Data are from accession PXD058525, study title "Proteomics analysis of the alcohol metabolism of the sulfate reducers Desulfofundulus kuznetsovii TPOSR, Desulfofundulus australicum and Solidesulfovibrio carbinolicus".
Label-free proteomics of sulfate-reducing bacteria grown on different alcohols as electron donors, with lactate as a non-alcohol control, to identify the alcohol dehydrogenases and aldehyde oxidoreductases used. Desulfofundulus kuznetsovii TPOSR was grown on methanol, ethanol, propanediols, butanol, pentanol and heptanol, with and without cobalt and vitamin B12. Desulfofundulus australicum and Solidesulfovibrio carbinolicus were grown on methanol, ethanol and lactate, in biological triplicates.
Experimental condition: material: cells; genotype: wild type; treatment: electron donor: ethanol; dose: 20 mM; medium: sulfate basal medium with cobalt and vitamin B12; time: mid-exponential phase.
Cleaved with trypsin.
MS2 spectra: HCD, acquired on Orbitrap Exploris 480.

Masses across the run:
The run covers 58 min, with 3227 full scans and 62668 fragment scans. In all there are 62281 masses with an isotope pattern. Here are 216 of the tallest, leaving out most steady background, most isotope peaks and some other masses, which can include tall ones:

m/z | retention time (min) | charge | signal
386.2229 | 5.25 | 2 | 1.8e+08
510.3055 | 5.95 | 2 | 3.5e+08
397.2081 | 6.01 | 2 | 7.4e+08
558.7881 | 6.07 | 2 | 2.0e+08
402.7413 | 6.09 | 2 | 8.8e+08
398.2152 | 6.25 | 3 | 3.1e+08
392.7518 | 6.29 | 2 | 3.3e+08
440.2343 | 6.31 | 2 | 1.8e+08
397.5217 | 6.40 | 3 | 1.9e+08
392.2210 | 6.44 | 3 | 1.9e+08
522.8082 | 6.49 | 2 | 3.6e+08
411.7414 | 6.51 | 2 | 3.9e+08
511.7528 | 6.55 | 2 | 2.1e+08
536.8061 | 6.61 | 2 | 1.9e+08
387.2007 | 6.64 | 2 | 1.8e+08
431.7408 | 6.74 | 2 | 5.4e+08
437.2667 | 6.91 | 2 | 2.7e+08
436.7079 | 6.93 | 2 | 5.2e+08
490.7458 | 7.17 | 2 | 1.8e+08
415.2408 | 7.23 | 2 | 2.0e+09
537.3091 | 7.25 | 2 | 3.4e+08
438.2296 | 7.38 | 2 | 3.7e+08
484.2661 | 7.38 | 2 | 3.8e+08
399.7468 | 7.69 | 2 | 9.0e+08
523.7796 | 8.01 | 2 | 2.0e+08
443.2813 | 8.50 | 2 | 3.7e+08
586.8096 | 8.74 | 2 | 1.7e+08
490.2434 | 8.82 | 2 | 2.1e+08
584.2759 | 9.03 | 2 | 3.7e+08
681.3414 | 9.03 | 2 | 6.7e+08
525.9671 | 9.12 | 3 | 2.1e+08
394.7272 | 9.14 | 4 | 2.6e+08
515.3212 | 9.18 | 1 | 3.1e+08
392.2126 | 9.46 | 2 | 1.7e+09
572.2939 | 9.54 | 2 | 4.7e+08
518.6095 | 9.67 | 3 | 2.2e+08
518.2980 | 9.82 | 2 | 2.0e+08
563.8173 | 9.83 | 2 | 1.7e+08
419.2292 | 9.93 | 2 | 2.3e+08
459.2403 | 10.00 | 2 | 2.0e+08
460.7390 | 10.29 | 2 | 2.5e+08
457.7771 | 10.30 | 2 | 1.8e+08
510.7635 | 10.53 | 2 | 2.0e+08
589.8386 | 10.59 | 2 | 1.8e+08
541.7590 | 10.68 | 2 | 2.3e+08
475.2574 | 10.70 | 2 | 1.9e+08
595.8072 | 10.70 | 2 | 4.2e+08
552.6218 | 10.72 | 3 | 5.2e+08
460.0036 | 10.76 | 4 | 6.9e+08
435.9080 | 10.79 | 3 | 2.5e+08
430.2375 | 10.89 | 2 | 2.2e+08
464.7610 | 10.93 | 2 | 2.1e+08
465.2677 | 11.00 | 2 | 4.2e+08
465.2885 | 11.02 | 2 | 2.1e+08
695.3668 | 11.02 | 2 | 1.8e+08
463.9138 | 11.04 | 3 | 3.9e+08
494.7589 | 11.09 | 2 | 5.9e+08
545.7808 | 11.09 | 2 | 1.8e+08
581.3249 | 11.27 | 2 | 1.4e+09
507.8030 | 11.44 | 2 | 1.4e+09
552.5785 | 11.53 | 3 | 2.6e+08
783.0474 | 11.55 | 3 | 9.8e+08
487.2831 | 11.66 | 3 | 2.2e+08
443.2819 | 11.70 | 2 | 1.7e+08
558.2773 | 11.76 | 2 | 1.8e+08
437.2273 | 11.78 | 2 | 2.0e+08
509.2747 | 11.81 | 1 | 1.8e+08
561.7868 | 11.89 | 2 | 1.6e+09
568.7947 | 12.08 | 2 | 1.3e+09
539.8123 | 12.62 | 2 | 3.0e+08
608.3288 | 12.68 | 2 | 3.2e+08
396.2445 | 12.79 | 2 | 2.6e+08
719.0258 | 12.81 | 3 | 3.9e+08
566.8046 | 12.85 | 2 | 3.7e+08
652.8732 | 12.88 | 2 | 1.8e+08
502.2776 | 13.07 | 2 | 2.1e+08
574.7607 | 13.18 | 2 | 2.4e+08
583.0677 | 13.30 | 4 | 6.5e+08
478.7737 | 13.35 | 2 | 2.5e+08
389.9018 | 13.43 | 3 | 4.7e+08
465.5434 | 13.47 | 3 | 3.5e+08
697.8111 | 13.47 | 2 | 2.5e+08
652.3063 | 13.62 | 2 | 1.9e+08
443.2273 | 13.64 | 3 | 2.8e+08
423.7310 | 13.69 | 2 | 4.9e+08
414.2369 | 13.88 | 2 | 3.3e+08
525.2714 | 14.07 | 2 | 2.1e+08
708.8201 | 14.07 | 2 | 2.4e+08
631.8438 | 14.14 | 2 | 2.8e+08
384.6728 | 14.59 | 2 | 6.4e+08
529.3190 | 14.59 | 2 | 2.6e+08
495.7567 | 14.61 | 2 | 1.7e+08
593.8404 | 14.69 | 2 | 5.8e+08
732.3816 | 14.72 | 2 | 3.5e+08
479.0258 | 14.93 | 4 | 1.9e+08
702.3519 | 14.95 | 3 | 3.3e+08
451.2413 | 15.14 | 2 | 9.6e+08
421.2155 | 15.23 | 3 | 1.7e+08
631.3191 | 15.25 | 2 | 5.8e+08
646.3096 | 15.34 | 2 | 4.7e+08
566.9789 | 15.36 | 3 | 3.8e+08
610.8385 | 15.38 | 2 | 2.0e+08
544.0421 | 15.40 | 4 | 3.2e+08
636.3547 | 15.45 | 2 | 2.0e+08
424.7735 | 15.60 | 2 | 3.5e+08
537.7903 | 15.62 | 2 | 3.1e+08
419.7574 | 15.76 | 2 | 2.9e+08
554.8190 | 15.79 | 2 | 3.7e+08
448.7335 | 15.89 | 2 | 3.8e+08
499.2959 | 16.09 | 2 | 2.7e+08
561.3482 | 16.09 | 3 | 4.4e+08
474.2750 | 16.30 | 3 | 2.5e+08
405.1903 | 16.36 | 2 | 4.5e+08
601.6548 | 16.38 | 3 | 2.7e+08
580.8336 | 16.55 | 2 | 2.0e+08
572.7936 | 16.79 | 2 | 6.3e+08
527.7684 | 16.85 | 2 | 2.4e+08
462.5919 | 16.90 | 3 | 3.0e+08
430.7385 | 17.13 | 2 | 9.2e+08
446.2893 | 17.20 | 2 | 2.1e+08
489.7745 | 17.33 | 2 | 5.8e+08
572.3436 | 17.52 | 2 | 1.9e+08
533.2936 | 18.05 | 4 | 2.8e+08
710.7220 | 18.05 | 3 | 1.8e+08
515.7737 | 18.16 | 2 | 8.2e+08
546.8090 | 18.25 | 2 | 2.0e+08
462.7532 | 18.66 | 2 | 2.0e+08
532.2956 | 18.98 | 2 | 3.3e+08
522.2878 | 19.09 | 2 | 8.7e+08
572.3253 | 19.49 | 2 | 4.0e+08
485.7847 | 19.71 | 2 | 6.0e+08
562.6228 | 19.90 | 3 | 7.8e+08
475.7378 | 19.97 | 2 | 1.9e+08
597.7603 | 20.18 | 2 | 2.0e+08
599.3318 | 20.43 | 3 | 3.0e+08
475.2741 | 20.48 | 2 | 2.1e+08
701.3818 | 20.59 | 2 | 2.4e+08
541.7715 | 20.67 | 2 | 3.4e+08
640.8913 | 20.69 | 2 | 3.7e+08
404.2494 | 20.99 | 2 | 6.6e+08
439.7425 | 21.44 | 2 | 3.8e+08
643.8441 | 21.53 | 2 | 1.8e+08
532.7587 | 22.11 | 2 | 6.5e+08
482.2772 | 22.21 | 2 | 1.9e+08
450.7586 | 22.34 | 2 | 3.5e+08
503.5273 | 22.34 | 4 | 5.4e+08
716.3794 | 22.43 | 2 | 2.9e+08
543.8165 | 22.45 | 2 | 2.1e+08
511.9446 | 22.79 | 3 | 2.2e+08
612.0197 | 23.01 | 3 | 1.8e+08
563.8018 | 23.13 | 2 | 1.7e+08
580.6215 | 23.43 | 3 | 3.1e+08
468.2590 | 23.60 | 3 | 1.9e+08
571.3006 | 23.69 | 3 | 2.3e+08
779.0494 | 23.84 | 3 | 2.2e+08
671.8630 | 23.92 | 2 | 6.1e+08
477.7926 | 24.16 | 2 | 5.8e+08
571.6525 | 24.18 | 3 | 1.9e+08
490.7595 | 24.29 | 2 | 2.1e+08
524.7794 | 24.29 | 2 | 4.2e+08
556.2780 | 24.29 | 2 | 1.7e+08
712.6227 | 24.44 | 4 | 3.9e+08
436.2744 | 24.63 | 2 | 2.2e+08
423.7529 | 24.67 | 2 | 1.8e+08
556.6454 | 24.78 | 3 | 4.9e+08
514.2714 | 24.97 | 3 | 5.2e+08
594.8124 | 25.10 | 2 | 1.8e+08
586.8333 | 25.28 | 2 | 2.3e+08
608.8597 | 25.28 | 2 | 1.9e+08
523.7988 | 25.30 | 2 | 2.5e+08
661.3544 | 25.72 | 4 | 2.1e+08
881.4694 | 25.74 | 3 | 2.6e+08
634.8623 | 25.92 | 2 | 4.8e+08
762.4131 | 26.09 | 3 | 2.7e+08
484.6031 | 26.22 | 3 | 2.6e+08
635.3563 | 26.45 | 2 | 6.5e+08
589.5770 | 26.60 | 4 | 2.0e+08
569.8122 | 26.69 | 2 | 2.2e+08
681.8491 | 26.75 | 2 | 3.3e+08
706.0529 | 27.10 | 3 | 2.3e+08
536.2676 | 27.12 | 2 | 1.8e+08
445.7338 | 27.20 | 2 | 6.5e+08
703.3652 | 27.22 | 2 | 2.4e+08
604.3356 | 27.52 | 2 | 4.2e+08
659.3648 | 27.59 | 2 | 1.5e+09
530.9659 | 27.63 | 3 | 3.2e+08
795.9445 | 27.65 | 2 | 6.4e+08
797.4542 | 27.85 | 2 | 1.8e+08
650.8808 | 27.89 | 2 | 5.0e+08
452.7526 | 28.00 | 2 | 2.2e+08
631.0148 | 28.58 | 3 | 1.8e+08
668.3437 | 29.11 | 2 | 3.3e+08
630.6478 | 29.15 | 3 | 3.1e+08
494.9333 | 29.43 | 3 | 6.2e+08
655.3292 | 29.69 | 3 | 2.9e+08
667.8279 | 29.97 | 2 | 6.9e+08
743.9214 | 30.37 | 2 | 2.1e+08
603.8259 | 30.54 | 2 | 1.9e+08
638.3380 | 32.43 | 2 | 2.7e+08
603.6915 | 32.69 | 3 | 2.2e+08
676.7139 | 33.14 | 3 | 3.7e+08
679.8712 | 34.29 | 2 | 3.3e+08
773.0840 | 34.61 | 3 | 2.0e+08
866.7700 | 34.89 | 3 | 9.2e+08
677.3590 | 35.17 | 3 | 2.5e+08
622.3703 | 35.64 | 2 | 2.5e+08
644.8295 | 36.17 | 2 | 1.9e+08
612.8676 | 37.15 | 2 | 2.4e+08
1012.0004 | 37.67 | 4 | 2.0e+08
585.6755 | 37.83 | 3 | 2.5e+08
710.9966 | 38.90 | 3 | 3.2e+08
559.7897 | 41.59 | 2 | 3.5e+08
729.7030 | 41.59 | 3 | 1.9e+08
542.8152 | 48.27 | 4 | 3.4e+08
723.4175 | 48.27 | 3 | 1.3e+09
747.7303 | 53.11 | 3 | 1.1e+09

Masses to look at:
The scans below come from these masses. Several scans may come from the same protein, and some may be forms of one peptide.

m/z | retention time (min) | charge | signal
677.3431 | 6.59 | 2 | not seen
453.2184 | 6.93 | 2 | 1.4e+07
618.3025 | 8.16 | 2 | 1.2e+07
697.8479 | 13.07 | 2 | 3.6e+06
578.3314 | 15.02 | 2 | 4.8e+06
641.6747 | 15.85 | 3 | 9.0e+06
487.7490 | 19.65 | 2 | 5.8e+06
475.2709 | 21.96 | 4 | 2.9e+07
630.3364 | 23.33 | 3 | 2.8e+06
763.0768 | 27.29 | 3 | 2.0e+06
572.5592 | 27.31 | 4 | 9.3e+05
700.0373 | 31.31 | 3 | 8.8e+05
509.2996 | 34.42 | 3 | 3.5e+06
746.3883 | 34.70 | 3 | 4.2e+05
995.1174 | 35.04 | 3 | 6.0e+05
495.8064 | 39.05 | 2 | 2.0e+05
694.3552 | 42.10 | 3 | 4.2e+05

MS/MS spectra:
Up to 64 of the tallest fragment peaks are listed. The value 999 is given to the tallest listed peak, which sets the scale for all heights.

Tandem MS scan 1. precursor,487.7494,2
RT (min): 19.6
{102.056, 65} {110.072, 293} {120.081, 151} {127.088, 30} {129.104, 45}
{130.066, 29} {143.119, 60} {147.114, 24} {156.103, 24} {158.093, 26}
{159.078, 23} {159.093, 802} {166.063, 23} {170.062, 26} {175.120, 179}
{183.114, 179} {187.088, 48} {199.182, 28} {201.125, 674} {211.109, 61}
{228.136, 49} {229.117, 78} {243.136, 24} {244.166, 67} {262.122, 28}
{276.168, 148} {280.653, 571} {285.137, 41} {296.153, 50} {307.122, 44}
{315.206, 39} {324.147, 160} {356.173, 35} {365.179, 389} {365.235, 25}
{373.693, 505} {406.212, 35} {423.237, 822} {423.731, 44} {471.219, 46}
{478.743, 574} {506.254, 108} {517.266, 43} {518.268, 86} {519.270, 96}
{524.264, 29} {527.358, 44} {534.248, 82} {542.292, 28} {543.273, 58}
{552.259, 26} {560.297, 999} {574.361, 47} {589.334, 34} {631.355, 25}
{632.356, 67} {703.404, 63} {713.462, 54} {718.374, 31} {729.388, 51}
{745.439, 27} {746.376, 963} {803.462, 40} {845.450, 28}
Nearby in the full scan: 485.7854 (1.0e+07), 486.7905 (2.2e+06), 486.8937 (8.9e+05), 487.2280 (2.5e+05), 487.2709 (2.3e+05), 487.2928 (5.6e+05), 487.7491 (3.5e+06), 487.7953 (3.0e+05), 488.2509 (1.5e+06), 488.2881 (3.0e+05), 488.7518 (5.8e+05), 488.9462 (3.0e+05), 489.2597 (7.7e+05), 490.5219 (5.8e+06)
Candidate sequences:
  EVWHFTR [0.99]
Protein: Tim44 domain-containing protein (C3Y92_04160, A0A4P6HMY5, Solidesulfovibrio carbinolicus)
Identified fragments: a1 102.06, immonium H 110.07, immonium F 120.08, y1-NH3 158.09, immonium W 159.09, y1 175.12, a2 201.13, b2-H2O 211.11, b2 229.12, y2 276.17, y4 2+ 280.65, internal HF 285.14, internal WH-CO 296.15, internal WH 324.15, y5-NH3 2+ 365.18, y5 2+ 373.69, y3-NH3 406.21, y3 423.24, internal WHF 471.22, precursor-H2O 2+ 478.74, a4 524.26, b4-H2O 534.25, y4-H2O 542.29, y4-NH3 543.27, b4 552.26, y4 560.30, y5 746.38, y6 845.45

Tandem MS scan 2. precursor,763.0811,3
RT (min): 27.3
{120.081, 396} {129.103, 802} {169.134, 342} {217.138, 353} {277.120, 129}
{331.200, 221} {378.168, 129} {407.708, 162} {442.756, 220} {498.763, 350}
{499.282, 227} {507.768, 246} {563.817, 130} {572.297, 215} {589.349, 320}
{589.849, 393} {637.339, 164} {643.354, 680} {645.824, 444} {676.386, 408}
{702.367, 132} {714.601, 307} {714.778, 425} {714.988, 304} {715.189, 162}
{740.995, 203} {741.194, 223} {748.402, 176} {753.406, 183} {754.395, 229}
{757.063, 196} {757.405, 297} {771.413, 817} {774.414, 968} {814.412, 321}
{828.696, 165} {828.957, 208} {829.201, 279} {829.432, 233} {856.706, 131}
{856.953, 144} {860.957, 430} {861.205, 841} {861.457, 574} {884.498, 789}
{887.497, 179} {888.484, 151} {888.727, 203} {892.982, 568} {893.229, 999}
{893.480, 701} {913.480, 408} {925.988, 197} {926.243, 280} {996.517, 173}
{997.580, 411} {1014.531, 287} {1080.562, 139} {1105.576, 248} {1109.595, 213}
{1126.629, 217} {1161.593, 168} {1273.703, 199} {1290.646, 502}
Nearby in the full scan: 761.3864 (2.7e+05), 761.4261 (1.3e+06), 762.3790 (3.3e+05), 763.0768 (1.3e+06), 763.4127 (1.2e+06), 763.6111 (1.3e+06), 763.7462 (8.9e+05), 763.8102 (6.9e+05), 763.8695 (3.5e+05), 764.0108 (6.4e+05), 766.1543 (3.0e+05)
Candidate sequences:
  TLREGEQVTFEILQGERGPK [0.90]
Protein: Cold shock domain-containing protein (C3Y92_07715, A0A4P6HMD8, Solidesulfovibrio carbinolicus)
Identified fragments: immonium F 120.08, y1-H2O 129.10, internal FE 277.12, internal TFE 378.17, b7 2+ 407.71, y8 2+ 442.76, b9-H2O 2+ 498.76, b9 2+ 507.77, y10 2+ 563.82, b10-H2O 2+ 572.30, y6 643.35, b11 2+ 645.82, b12 2+ 702.37, y7-H2O 753.41, y7-NH3 754.40, precursor-H2O 3+ 757.06, precursor-NH3 3+ 757.41, y7 771.41, b7 814.41, y15-H2O 2+ 856.95, y8 884.50, b8 913.48, b9-H2O 996.52, y9 997.58, b9 1014.53, y10-NH3 1109.60, y10 1126.63, b10 1161.59, y11 1273.70, b11 1290.65

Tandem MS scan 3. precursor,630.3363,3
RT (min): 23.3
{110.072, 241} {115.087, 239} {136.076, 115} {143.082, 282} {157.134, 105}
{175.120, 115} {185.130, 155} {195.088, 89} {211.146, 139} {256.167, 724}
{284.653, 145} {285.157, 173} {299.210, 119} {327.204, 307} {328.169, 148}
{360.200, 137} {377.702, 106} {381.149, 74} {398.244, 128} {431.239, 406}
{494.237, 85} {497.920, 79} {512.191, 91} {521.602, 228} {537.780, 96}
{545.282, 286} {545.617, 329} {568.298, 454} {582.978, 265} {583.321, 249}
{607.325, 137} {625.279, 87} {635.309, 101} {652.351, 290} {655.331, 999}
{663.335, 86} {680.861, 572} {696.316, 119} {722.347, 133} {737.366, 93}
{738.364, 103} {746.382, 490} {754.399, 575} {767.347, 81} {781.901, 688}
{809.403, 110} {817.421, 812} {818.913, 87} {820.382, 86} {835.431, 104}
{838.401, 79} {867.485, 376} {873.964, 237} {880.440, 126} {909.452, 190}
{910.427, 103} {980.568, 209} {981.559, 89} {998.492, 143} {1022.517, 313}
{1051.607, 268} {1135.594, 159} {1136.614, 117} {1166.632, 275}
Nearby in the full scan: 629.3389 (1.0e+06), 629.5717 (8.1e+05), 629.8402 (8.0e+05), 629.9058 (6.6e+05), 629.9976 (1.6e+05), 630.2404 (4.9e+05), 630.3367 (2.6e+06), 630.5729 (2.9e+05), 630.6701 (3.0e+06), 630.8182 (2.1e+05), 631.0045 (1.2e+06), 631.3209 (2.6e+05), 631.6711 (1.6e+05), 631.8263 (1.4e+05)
Candidate sequences:
  AALAAMGHDALLVSHAANR [0.99]
Protein: Peptidase M24 family protein (C3Y92_04415, A0A4P6HI95, Solidesulfovibrio carbinolicus)
Identified fragments: immonium H 110.07, a2 115.09, b2 143.08, internal AL-CO 157.13, y1 175.12, internal AL 185.13, internal GH 195.09, b3 256.17, y5 2+ 284.65, a4 299.21, b4 327.20, y6 2+ 328.17, y3 360.20, y7 2+ 377.70, b5 398.24, y4 431.24, y16 3+ 545.28, y16 3+ M+1 545.62, y5 568.30, y17 3+ 582.98, y12 2+ 652.35, y6 655.33, y13 2+ 680.86, y7-NH3 737.37, y14 2+ 746.38, y7 754.40, y15 2+ 781.90, y16 2+ 817.42, b9-H2O 820.38, y8 867.49, y17 2+ 873.96, y9 980.57, b11 1022.52, y10 1051.61, b12 1135.59, y11 1166.63

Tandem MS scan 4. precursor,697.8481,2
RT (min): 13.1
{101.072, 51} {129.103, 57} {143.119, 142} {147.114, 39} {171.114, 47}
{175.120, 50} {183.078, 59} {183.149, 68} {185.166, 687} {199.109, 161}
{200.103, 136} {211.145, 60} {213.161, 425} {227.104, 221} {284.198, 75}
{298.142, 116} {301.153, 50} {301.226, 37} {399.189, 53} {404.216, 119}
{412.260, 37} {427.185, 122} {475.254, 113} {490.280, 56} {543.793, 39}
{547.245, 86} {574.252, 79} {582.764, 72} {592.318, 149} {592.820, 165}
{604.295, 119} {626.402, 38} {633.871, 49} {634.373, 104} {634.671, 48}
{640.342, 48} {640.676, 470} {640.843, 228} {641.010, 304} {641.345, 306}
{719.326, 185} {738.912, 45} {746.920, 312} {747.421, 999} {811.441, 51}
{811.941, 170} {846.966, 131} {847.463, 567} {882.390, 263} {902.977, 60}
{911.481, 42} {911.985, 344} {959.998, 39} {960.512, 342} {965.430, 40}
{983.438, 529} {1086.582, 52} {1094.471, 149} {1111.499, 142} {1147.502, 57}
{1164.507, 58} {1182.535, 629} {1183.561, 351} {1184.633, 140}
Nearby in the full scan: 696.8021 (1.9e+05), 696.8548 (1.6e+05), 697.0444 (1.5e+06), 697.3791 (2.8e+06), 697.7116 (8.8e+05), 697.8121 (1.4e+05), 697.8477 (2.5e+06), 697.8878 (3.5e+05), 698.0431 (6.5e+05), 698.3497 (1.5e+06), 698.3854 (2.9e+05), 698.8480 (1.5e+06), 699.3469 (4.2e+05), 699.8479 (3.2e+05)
Candidate sequences:
  VIAQTYDEAGAEK [0.99]
Protein: Uncharacterized protein (C3Y92_14695, A0A4P6HMW8, Solidesulfovibrio carbinolicus)
Identified fragments: immonium Q 101.07, y1-H2O 129.10, y1 147.11, a2 185.17, internal AGA 200.10, b2 213.16, b3 284.20, internal AQT 301.15, y4 404.22, b4 412.26, y5 475.25, y10-H2O 2+ 547.25, y11-H2O 2+ 582.76, y6 604.30, y7 719.33, y8 882.39, y9-H2O 965.43, y9 983.44, y10-NH3 1094.47, y10 1111.50, y11 1182.54

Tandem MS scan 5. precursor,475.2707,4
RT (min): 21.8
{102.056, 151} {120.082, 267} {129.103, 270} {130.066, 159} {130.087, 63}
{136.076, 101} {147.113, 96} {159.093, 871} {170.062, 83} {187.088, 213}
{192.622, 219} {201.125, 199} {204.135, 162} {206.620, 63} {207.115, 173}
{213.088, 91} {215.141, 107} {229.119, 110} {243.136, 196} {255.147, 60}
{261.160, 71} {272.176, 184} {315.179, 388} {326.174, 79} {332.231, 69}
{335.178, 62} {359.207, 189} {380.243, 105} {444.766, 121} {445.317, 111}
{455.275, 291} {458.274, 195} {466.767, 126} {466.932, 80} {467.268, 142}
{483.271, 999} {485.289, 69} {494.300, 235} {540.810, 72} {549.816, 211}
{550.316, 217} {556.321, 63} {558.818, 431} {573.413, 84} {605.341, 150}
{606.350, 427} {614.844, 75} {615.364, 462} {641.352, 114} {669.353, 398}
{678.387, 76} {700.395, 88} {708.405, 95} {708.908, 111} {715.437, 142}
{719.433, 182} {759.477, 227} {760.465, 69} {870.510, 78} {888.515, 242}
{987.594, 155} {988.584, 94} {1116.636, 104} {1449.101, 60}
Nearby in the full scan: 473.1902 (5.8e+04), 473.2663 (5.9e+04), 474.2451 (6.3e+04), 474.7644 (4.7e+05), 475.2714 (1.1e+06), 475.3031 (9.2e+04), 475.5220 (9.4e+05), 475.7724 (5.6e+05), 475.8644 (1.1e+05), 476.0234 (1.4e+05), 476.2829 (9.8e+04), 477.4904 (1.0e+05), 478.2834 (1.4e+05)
Candidate sequences: unknown

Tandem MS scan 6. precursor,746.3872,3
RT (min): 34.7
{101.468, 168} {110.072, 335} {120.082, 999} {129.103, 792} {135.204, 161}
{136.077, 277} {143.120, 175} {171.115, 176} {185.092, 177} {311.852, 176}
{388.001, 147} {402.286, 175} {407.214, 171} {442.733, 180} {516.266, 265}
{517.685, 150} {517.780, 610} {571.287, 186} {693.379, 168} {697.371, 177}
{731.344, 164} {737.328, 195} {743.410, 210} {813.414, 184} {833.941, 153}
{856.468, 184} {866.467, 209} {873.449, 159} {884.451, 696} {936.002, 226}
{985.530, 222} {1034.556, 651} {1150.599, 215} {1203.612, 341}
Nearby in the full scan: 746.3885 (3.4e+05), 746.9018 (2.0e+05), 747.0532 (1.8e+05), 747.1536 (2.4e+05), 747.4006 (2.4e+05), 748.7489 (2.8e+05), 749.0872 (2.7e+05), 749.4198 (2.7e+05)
Candidate sequences:
  RDLADIEAFATPAFMADVRK [0.90]
Protein: Tim44 domain-containing protein (C3Y92_04160, A0A4P6HMY5, Solidesulfovibrio carbinolicus)
Identified fragments: immonium F 120.08, y1-H2O 129.10, y3 402.29, b7 2+ 407.21, b8 2+ 442.73, b9 2+ 516.27, y9 2+ 517.78, b5 571.29, b7 813.41, y15 2+ 833.94, y7 866.47, b8 884.45, y9 1034.56, b11 1203.61

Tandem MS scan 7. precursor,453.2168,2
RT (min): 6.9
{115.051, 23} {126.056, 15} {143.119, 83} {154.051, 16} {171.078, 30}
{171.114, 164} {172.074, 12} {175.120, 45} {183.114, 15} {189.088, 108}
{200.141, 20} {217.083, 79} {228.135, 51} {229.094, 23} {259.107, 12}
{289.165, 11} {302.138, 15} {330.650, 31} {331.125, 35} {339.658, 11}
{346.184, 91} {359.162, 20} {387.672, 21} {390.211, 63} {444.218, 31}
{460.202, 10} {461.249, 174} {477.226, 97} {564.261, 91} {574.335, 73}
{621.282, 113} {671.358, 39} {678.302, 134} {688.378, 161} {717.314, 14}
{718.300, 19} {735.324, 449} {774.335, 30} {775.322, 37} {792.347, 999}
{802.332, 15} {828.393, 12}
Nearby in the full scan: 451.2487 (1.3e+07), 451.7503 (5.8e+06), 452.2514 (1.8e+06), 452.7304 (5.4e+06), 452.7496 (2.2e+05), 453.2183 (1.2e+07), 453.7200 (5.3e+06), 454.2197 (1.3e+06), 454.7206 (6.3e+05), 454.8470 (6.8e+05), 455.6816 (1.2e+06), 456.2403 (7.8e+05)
Candidate sequences:
  LGGGGSMGNR [0.90]
Protein: Tim44 domain-containing protein (C3Y92_04160, A0A4P6HMY5, Solidesulfovibrio carbinolicus)
Identified fragments: internal GG 115.05, a2 143.12, b2 171.11, internal GN 172.07, y1 175.12, a3 200.14, b3 228.14, internal GGGG 229.09, internal GGGS 259.11, y2 289.17, y6-H2O 2+ 302.14, y7-H2O 2+ 330.65, y7 2+ 339.66, y3 346.18, y8-H2O 2+ 359.16, y9-H2O 2+ 387.67, precursor-H2O 2+ 444.22, y4-NH3 460.20, y4 477.23, y5 564.26, y6 621.28, y7 678.30, y8-H2O 717.31, y8-NH3 718.30, y8 735.32, y9-H2O 774.34, y9-NH3 775.32, y9 792.35
Likely also present: SENLASQR/2 at m/z 452.73, with b2 217.08, b3 331.13, y3 390.21, y4 461.25, y5 574.34, y6 688.38

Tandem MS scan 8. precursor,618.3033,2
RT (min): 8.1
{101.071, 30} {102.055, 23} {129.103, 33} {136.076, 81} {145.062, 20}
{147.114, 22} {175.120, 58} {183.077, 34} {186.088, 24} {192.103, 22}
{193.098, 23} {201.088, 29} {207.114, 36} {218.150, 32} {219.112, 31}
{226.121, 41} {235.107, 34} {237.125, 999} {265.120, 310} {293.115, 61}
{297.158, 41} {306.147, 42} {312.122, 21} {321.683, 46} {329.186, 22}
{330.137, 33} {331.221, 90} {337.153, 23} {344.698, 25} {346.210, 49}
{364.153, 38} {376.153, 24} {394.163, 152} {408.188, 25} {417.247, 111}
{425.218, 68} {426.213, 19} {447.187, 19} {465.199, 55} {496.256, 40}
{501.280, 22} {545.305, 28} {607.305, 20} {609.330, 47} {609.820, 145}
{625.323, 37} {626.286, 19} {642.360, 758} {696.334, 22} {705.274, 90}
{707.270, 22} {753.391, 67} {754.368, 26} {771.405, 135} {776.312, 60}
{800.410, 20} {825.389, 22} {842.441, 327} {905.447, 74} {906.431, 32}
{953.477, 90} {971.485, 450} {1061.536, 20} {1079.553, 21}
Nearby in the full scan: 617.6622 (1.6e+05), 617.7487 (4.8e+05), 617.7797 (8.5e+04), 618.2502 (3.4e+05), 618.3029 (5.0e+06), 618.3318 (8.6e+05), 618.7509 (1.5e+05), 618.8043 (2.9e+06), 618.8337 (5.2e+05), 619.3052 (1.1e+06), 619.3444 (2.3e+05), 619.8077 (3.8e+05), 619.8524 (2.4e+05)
Candidate sequences:
  TYEAEPQAQAK [0.99]
Protein: Tim44 domain-containing protein (C3Y92_04160, A0A4P6HMY5, Solidesulfovibrio carbinolicus)
Identified fragments: immonium Q 101.07, immonium E 102.06, y1-H2O 129.10, immonium Y 136.08, y1 147.11, internal EA-H2O 183.08, internal EA 201.09, y2 218.15, internal PQ 226.12, a2 237.13, b2 265.12, internal YE 293.12, internal PQA 297.16, y6 2+ 321.68, y3-NH3 329.19, y3 346.21, internal YEA 364.15, b3-H2O 376.15, b3 394.16, y4 417.25, internal PQAQ 425.22, b4-H2O 447.19, b4 465.20, internal PQAQA 496.26, y5 545.31, y6 642.36, y7-H2O 753.39, y7 771.41, y8 842.44, y9-H2O 953.48, y9 971.49

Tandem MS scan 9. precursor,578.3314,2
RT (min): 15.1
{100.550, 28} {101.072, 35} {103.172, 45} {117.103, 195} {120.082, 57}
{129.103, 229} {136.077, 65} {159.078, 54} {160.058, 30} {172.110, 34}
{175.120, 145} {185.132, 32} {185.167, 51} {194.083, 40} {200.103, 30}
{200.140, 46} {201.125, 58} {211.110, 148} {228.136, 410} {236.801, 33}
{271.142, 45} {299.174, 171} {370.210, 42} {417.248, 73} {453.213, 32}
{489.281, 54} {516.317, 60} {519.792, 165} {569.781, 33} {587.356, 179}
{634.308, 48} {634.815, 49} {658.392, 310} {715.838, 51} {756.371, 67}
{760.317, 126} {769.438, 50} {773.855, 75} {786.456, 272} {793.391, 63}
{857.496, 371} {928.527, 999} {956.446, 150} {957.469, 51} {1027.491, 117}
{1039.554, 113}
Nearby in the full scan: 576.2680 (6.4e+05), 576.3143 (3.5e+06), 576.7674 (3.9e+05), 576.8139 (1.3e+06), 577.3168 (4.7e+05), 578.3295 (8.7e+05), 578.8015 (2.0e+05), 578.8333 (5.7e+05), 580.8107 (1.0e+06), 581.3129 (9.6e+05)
Candidate sequences:
  VQAAQAAVLER [0.99]
Protein: Peptidase M24 family protein (C3Y92_04415, A0A4P6HI95, Solidesulfovibrio carbinolicus)
Identified fragments: immonium Q 101.07, internal QA-CO 172.11, y1 175.12, internal QA 200.10, a2 200.14, b2-NH3 211.11, b2 228.14, internal QAA 271.14, b3 299.17, b4 370.21, y3 417.25, y4 516.32, y10-H2O 2+ 519.79, y5 587.36, y6 658.39, y7 786.46, y8 857.50, y9 928.53, y10-NH3 1039.55

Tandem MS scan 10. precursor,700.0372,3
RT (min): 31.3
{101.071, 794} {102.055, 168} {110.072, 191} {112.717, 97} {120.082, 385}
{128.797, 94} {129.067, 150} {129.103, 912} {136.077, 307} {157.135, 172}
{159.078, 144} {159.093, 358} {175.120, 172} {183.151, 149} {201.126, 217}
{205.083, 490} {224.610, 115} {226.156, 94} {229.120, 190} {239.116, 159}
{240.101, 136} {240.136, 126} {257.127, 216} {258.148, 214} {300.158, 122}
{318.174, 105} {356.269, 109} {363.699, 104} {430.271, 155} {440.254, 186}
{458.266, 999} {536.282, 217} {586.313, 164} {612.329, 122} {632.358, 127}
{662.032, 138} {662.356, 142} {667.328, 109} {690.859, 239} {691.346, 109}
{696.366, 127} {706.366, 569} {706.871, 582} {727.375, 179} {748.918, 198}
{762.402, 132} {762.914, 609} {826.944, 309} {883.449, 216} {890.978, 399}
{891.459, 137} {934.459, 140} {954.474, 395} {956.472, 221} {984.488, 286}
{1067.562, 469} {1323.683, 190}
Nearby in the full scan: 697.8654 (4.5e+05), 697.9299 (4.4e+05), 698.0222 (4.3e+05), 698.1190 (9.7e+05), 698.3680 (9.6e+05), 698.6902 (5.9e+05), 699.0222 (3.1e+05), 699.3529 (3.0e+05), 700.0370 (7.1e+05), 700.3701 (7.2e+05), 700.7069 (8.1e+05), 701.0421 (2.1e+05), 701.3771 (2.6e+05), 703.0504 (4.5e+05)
Candidate sequences:
  KETVPGDAWKLDAIQQLDA [0.99]
Protein: Tim44 domain-containing protein (C3Y92_04160, A0A4P6HMY5, Solidesulfovibrio carbinolicus)
Identified fragments: immonium Q 101.07, immonium E 102.06, immonium W 159.09, y2 205.08, b2-H2O 240.14, b2 258.15, y3-H2O 300.16, y3 318.17, a4 430.27, b4-H2O 440.25, b4 458.27, b6 612.33, b13 2+ 706.37, b13 2+ M+1 706.87, b7 727.38, b14 2+ 762.91, b15 2+ 826.94, b16 2+ 890.98, b9 984.49, b12-NH3 1323.68

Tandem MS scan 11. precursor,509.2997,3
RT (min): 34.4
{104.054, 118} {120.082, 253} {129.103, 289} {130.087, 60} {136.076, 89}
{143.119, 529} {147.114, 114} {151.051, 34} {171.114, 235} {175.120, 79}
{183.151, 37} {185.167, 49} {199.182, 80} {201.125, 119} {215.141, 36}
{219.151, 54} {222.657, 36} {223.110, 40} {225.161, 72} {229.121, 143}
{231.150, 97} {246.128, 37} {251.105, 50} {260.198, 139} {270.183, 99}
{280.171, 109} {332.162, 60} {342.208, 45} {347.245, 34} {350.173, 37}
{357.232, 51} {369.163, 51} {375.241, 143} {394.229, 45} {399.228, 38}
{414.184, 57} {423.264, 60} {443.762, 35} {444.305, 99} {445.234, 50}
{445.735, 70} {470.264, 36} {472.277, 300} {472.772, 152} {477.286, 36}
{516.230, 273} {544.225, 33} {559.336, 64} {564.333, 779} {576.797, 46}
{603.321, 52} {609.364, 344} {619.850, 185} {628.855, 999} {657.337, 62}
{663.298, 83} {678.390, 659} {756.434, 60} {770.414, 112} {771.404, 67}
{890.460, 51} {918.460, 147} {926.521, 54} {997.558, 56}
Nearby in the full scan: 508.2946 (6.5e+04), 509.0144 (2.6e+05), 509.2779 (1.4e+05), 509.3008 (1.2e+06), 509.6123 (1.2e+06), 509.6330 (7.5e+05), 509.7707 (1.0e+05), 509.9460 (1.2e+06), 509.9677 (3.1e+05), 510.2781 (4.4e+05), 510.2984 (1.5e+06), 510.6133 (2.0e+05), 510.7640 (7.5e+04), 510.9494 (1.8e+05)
Candidate sequences:
  GLVELAGVLDDRIR [0.99]
Protein: Uncharacterized protein (C3Y92_14695, A0A4P6HMW8, Solidesulfovibrio carbinolicus)
Identified fragments: a2 143.12, b2 171.11, y1 175.12, internal VE-CO 201.13, y3 2+ 222.66, internal VE 229.12, b3 270.18, y4 2+ 280.17, y6 2+ 394.23, b4 399.23, y7 2+ 443.76, y3 444.31, y8 2+ 472.28, y4 559.34, y10 2+ 564.33, b12 2+ 619.85, y11 2+ 628.86, y5-NH3 657.34, y12 2+ 678.39, y6-NH3 770.41, y8-NH3 926.52, y9-NH3 997.56

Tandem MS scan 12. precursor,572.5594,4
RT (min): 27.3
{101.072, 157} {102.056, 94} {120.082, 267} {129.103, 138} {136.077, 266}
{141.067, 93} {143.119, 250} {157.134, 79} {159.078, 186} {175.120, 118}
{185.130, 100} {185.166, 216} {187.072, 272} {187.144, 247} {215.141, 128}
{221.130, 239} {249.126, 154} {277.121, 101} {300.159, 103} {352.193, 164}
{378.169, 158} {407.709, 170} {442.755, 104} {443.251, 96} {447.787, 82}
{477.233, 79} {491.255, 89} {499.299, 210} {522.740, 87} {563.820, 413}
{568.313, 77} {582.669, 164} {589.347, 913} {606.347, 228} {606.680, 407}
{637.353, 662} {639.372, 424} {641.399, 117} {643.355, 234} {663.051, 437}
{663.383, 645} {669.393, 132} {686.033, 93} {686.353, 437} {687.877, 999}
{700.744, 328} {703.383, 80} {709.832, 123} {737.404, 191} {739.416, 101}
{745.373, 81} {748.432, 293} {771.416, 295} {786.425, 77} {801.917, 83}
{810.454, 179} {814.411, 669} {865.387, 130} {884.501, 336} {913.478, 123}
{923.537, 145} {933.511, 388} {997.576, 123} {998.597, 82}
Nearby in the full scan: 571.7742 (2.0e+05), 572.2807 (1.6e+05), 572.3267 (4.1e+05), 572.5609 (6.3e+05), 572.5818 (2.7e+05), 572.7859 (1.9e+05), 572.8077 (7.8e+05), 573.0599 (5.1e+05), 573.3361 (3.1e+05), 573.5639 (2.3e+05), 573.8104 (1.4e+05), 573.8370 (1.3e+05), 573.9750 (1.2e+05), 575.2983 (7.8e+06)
The same neutral mass as scan 2, at another charge and at about the same time. Shared peaks include scan 2's b7 2+, b8, y6, y7, y8, y8 2+, y9 and y10 2+.
Candidate sequences:
  TLREGEQVTFEILQGERGPK [0.99]
Protein: Cold shock domain-containing protein (C3Y92_07715, A0A4P6HMD8, Solidesulfovibrio carbinolicus)
Identified fragments: immonium Q 101.07, immonium E 102.06, immonium F 120.08, y1-H2O 129.10, a2 187.14, b2 215.14, internal TFE 378.17, b7 2+ 407.71, y8 2+ 442.76, internal TFEI 491.26, y9 2+ 499.30, y10 2+ 563.82, y11 2+ 637.35, y6 643.36, b6 686.35, y12 2+ 687.88, y13 2+ 737.40, y7 771.42, b7 814.41, y8 884.50, b8 913.48, y9 997.58

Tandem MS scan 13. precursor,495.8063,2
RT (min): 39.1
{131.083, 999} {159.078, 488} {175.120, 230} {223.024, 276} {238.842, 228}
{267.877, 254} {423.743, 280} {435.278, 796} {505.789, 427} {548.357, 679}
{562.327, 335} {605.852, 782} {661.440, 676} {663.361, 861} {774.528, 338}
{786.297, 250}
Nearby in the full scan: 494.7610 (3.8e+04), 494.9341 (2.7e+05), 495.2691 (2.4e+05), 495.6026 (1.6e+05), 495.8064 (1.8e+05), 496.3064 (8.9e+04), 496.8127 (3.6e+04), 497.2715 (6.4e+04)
Candidate sequences:
  ESILLFLR [0.95]
  ESIILFLR [0.05]
The I/L forms fit the peaks equally well.
Protein: Flagellar protein FliL (C3Y92_04935, A0A4P6HHM1, Solidesulfovibrio carbinolicus)
Identified fragments (top candidate): y1 175.12, y3 435.28, y4 548.36, y5 661.44, y6 774.53

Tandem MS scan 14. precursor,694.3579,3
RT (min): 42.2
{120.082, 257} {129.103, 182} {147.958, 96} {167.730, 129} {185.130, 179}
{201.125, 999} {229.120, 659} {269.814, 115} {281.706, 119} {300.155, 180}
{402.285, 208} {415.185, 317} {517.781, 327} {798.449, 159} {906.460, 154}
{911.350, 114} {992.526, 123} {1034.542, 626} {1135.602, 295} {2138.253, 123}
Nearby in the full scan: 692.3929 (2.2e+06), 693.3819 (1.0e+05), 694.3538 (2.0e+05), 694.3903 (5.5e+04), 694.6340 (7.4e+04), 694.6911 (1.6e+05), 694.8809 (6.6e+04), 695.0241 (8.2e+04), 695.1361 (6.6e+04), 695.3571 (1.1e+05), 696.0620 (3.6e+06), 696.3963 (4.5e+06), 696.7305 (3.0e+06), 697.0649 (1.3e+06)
Relative to scan 6, this peptide measures about 156.09 Da lighter. Shared peaks include that scan's y3, y9 and y9 2+.
Candidate sequences:
  DLADIEAFATPAFMADVRK [0.90]
Protein: Tim44 domain-containing protein (C3Y92_04160, A0A4P6HMY5, Solidesulfovibrio carbinolicus)
Identified fragments: immonium F 120.08, y1-H2O 129.10, internal LA 185.13, a2 201.13, b2 229.12, b3 300.16, y3 402.29, b4 415.19, y9 2+ 517.78, y9 1034.54, y10 1135.60

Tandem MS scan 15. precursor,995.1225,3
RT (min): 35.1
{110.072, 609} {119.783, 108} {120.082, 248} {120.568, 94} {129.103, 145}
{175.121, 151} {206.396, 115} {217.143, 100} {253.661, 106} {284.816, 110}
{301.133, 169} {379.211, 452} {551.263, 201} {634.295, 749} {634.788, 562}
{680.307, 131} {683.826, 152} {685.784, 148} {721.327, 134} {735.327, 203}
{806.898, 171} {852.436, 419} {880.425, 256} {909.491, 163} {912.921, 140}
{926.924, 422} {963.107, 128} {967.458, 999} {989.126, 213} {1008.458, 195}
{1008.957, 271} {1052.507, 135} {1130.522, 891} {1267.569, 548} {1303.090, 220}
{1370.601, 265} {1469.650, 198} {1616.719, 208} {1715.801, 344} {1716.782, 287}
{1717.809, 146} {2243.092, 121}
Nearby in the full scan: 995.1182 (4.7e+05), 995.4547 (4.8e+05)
Candidate sequences:
  GYGFIMREGEDDVFVHYSSIEGDGFR selected as M+1 [0.90]
Protein: Cold shock domain-containing protein (C3Y92_07715, A0A4P6HMD8, Solidesulfovibrio carbinolicus)
Identified fragments: immonium H 110.07, immonium F 120.08, y1 175.12, internal HY 301.13, y3 379.21, y5 551.26, y11 2+ 634.30, y6 680.31, y12 2+ 683.83, b13 2+ 735.33, y14 2+ 806.90, y8 880.43, y16-H2O 2+ 912.92, b16 2+ 926.92, y9 967.46, precursor-NH3 3+ 989.13, b17 2+ 1008.46, b17 2+ M+1 1008.96, y10 1130.52, y11 1267.57, b13 1469.65, b14 1616.72, b15 1715.80

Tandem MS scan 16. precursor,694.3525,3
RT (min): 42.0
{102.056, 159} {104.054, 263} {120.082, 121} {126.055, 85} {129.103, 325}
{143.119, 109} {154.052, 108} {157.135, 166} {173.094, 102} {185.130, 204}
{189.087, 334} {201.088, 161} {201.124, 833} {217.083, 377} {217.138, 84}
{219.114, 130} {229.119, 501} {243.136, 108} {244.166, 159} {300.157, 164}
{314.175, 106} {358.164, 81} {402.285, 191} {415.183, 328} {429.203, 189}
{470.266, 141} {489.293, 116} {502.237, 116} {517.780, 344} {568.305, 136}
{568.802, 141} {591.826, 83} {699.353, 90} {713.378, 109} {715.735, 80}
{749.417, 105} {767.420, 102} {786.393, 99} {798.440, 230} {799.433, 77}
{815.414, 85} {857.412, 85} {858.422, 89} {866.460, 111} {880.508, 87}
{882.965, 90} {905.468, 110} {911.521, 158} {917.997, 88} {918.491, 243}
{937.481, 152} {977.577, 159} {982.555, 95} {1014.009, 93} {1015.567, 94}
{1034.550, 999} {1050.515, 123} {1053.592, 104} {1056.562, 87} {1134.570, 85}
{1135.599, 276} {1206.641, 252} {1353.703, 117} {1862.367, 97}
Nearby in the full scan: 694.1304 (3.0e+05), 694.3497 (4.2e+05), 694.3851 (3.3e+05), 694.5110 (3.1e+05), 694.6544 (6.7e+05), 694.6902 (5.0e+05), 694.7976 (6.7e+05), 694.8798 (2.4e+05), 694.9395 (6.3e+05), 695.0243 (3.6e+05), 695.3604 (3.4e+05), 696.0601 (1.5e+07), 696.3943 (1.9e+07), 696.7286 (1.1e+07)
The same precursor as scan 14 and at about the same time. Recurring here: scan 14's b2, b3, b4, y3, y9, y9 2+ and y10.
Candidate sequences:
  DLADIEAFATPAFMADVRK [0.99]
Protein: Tim44 domain-containing protein (C3Y92_04160, A0A4P6HMY5, Solidesulfovibrio carbinolicus)
Identified fragments: immonium E 102.06, immonium M 104.05, immonium F 120.08, y1-H2O 129.10, internal LA-CO 157.14, internal AT 173.09, internal LA 185.13, internal EA 201.09, a2 201.12, internal AF 219.11, b2 229.12, internal IE 243.14, b3 300.16, internal IEA 314.18, internal DIE 358.16, y3 402.29, b4 415.18, internal ADIE 429.20, y9 2+ 517.78, y10 2+ 568.31, y10 2+ M+1 568.80, b8-H2O 857.41, b8-H2O M+1 858.42, y7 866.46, y9 1034.55, y10 1135.60, y11 1206.64, y12 1353.70

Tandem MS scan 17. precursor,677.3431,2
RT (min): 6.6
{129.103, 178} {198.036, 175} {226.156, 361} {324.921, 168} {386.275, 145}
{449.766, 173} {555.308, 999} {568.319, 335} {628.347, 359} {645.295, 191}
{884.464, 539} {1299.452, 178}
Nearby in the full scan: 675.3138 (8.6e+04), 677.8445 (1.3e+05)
Candidate sequences:
  EDPKAGQPEQVR [0.90]
Protein: Tim44 domain-containing protein (C3Y92_04160, A0A4P6HMY5, Solidesulfovibrio carbinolicus)
Identified fragments: internal PK 226.16, y10 2+ 555.31, y5 628.35, y8 884.46

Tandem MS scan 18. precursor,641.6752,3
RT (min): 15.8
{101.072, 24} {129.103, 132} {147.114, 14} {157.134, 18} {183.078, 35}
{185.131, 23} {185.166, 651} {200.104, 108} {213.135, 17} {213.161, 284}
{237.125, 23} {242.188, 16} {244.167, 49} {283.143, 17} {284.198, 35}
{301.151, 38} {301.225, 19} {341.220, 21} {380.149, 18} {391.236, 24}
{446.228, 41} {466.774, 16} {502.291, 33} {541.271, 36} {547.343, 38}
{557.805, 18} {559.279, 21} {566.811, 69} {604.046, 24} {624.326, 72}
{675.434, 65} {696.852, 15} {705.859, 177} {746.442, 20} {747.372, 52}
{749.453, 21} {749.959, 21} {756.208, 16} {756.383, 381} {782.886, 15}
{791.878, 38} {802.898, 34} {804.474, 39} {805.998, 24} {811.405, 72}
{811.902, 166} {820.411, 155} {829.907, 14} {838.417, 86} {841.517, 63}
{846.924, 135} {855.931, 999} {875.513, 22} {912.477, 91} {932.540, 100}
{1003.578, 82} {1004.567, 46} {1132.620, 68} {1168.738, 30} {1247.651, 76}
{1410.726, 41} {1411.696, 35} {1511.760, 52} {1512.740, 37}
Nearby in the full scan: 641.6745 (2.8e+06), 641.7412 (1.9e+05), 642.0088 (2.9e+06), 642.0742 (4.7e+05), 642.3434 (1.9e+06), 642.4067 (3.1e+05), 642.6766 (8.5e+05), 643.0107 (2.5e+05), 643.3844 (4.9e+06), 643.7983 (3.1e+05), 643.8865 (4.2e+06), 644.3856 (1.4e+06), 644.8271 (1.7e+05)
Against scan 4, this peptide measures about 528.32 Da heavier. Recurring here: that scan's b2, b3 and y1. Moved by the same mass: that scan's y4 to 932.54 (y8 here), y5 to 1003.58 (y9 here), y6 to 1132.62 (y10 here), y7 to 1247.65 (y11 here), y8 to 1410.73 (y12 here).
Candidate sequences:
  VIAQTYDEAGAEKRFPK [0.99]
Protein: Uncharacterized protein (C3Y92_14695, A0A4P6HMW8, Solidesulfovibrio carbinolicus)
Identified fragments: immonium Q 101.07, y1-H2O 129.10, y1 147.11, internal IA-CO 157.13, internal IA 185.13, a2 185.17, internal AQ 200.10, b2 213.16, y2 244.17, internal AQT-H2O 283.14, b3 284.20, internal AQT 301.15, internal TYD 380.15, y3 391.24, y8 2+ 466.77, y9 2+ 502.29, y4 547.34, y10-H2O 2+ 557.81, y10 2+ 566.81, y11 2+ 624.33, y5 675.43, y12-H2O 2+ 696.85, y12 2+ 705.86, y13-H2O 2+ 747.37, y13 2+ 756.38, y6 804.47, y14-H2O 2+ 811.41, y14-NH3 2+ 811.90, y14 2+ 820.41, y15-H2O 2+ 846.92, y15 2+ 855.93, y7 875.51, y16 2+ 912.48, y8 932.54, y9 1003.58, y10 1132.62, y11 1247.65, y12 1410.73, y13 1511.76

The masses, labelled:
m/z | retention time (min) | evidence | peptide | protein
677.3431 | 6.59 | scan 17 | EDPKAGQPEQVR | Tim44 domain-containing protein (A0A4P6HMY5)
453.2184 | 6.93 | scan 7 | LGGGGSMGNR | Tim44 domain-containing protein (A0A4P6HMY5)
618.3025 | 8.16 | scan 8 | TYEAEPQAQAK | Tim44 domain-containing protein (A0A4P6HMY5)
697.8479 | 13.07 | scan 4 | VIAQTYDEAGAEK | Uncharacterized protein (A0A4P6HMW8)
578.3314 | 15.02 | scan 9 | VQAAQAAVLER | Peptidase M24 family protein (A0A4P6HI95)
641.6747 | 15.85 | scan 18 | VIAQTYDEAGAEKRFPK | Uncharacterized protein (A0A4P6HMW8)
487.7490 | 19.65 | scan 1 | EVWHFTR | Tim44 domain-containing protein (A0A4P6HMY5)
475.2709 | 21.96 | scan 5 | unlabelled | -
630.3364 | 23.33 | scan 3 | AALAAMGHDALLVSHAANR | Peptidase M24 family protein (A0A4P6HI95)
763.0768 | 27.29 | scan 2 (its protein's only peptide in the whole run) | TLREGEQVTFEILQGERGPK | Cold shock domain-containing protein (A0A4P6HMD8) (rests on one peptide)
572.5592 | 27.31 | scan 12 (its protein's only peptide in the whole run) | TLREGEQVTFEILQGERGPK | Cold shock domain-containing protein (A0A4P6HMD8) (rests on one peptide)
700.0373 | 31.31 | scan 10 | KETVPGDAWKLDAIQQLDA | Tim44 domain-containing protein (A0A4P6HMY5)
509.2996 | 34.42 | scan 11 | GLVELAGVLDDRIR | Uncharacterized protein (A0A4P6HMW8)
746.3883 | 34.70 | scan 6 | RDLADIEAFATPAFMADVRK | Tim44 domain-containing protein (A0A4P6HMY5)
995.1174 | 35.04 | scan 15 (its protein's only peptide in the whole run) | GYGFIMREGEDDVFVHYSSIEGDGFR selected as M+1 | Cold shock domain-containing protein (A0A4P6HMD8) (rests on one peptide)
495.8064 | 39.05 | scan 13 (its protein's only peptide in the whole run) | ESILLFLR | Flagellar protein FliL (A0A4P6HHM1) (rests on one peptide)
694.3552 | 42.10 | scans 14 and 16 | DLADIEAFATPAFMADVRK | Tim44 domain-containing protein (A0A4P6HMY5)

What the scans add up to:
- Scans 1, 6, 7, 8, 10, 14, 16 and 17: 7 peptides of Tim44 domain-containing protein (C3Y92_04160, A0A4P6HMY5, Solidesulfovibrio carbinolicus). These scans cover residues 37-46, 156-166, 217-236 and 278-315 of its 315 residues.
- Scans 2, 12 and 15: 2 peptides of Cold shock domain-containing protein (C3Y92_07715, A0A4P6HMD8, Solidesulfovibrio carbinolicus). These scans cover residues 15-60 of its 68 residues.
- Scans 3 and 9: 2 peptides of Peptidase M24 family protein (C3Y92_04415, A0A4P6HI95, Solidesulfovibrio carbinolicus). These scans cover residues 21-39 and 263-273 of its 362 residues.
- Scans 4, 11 and 18: 3 peptides of Uncharacterized protein (C3Y92_14695, A0A4P6HMW8, Solidesulfovibrio carbinolicus). These scans cover residues 9-25 and 43-56 of its 115 residues.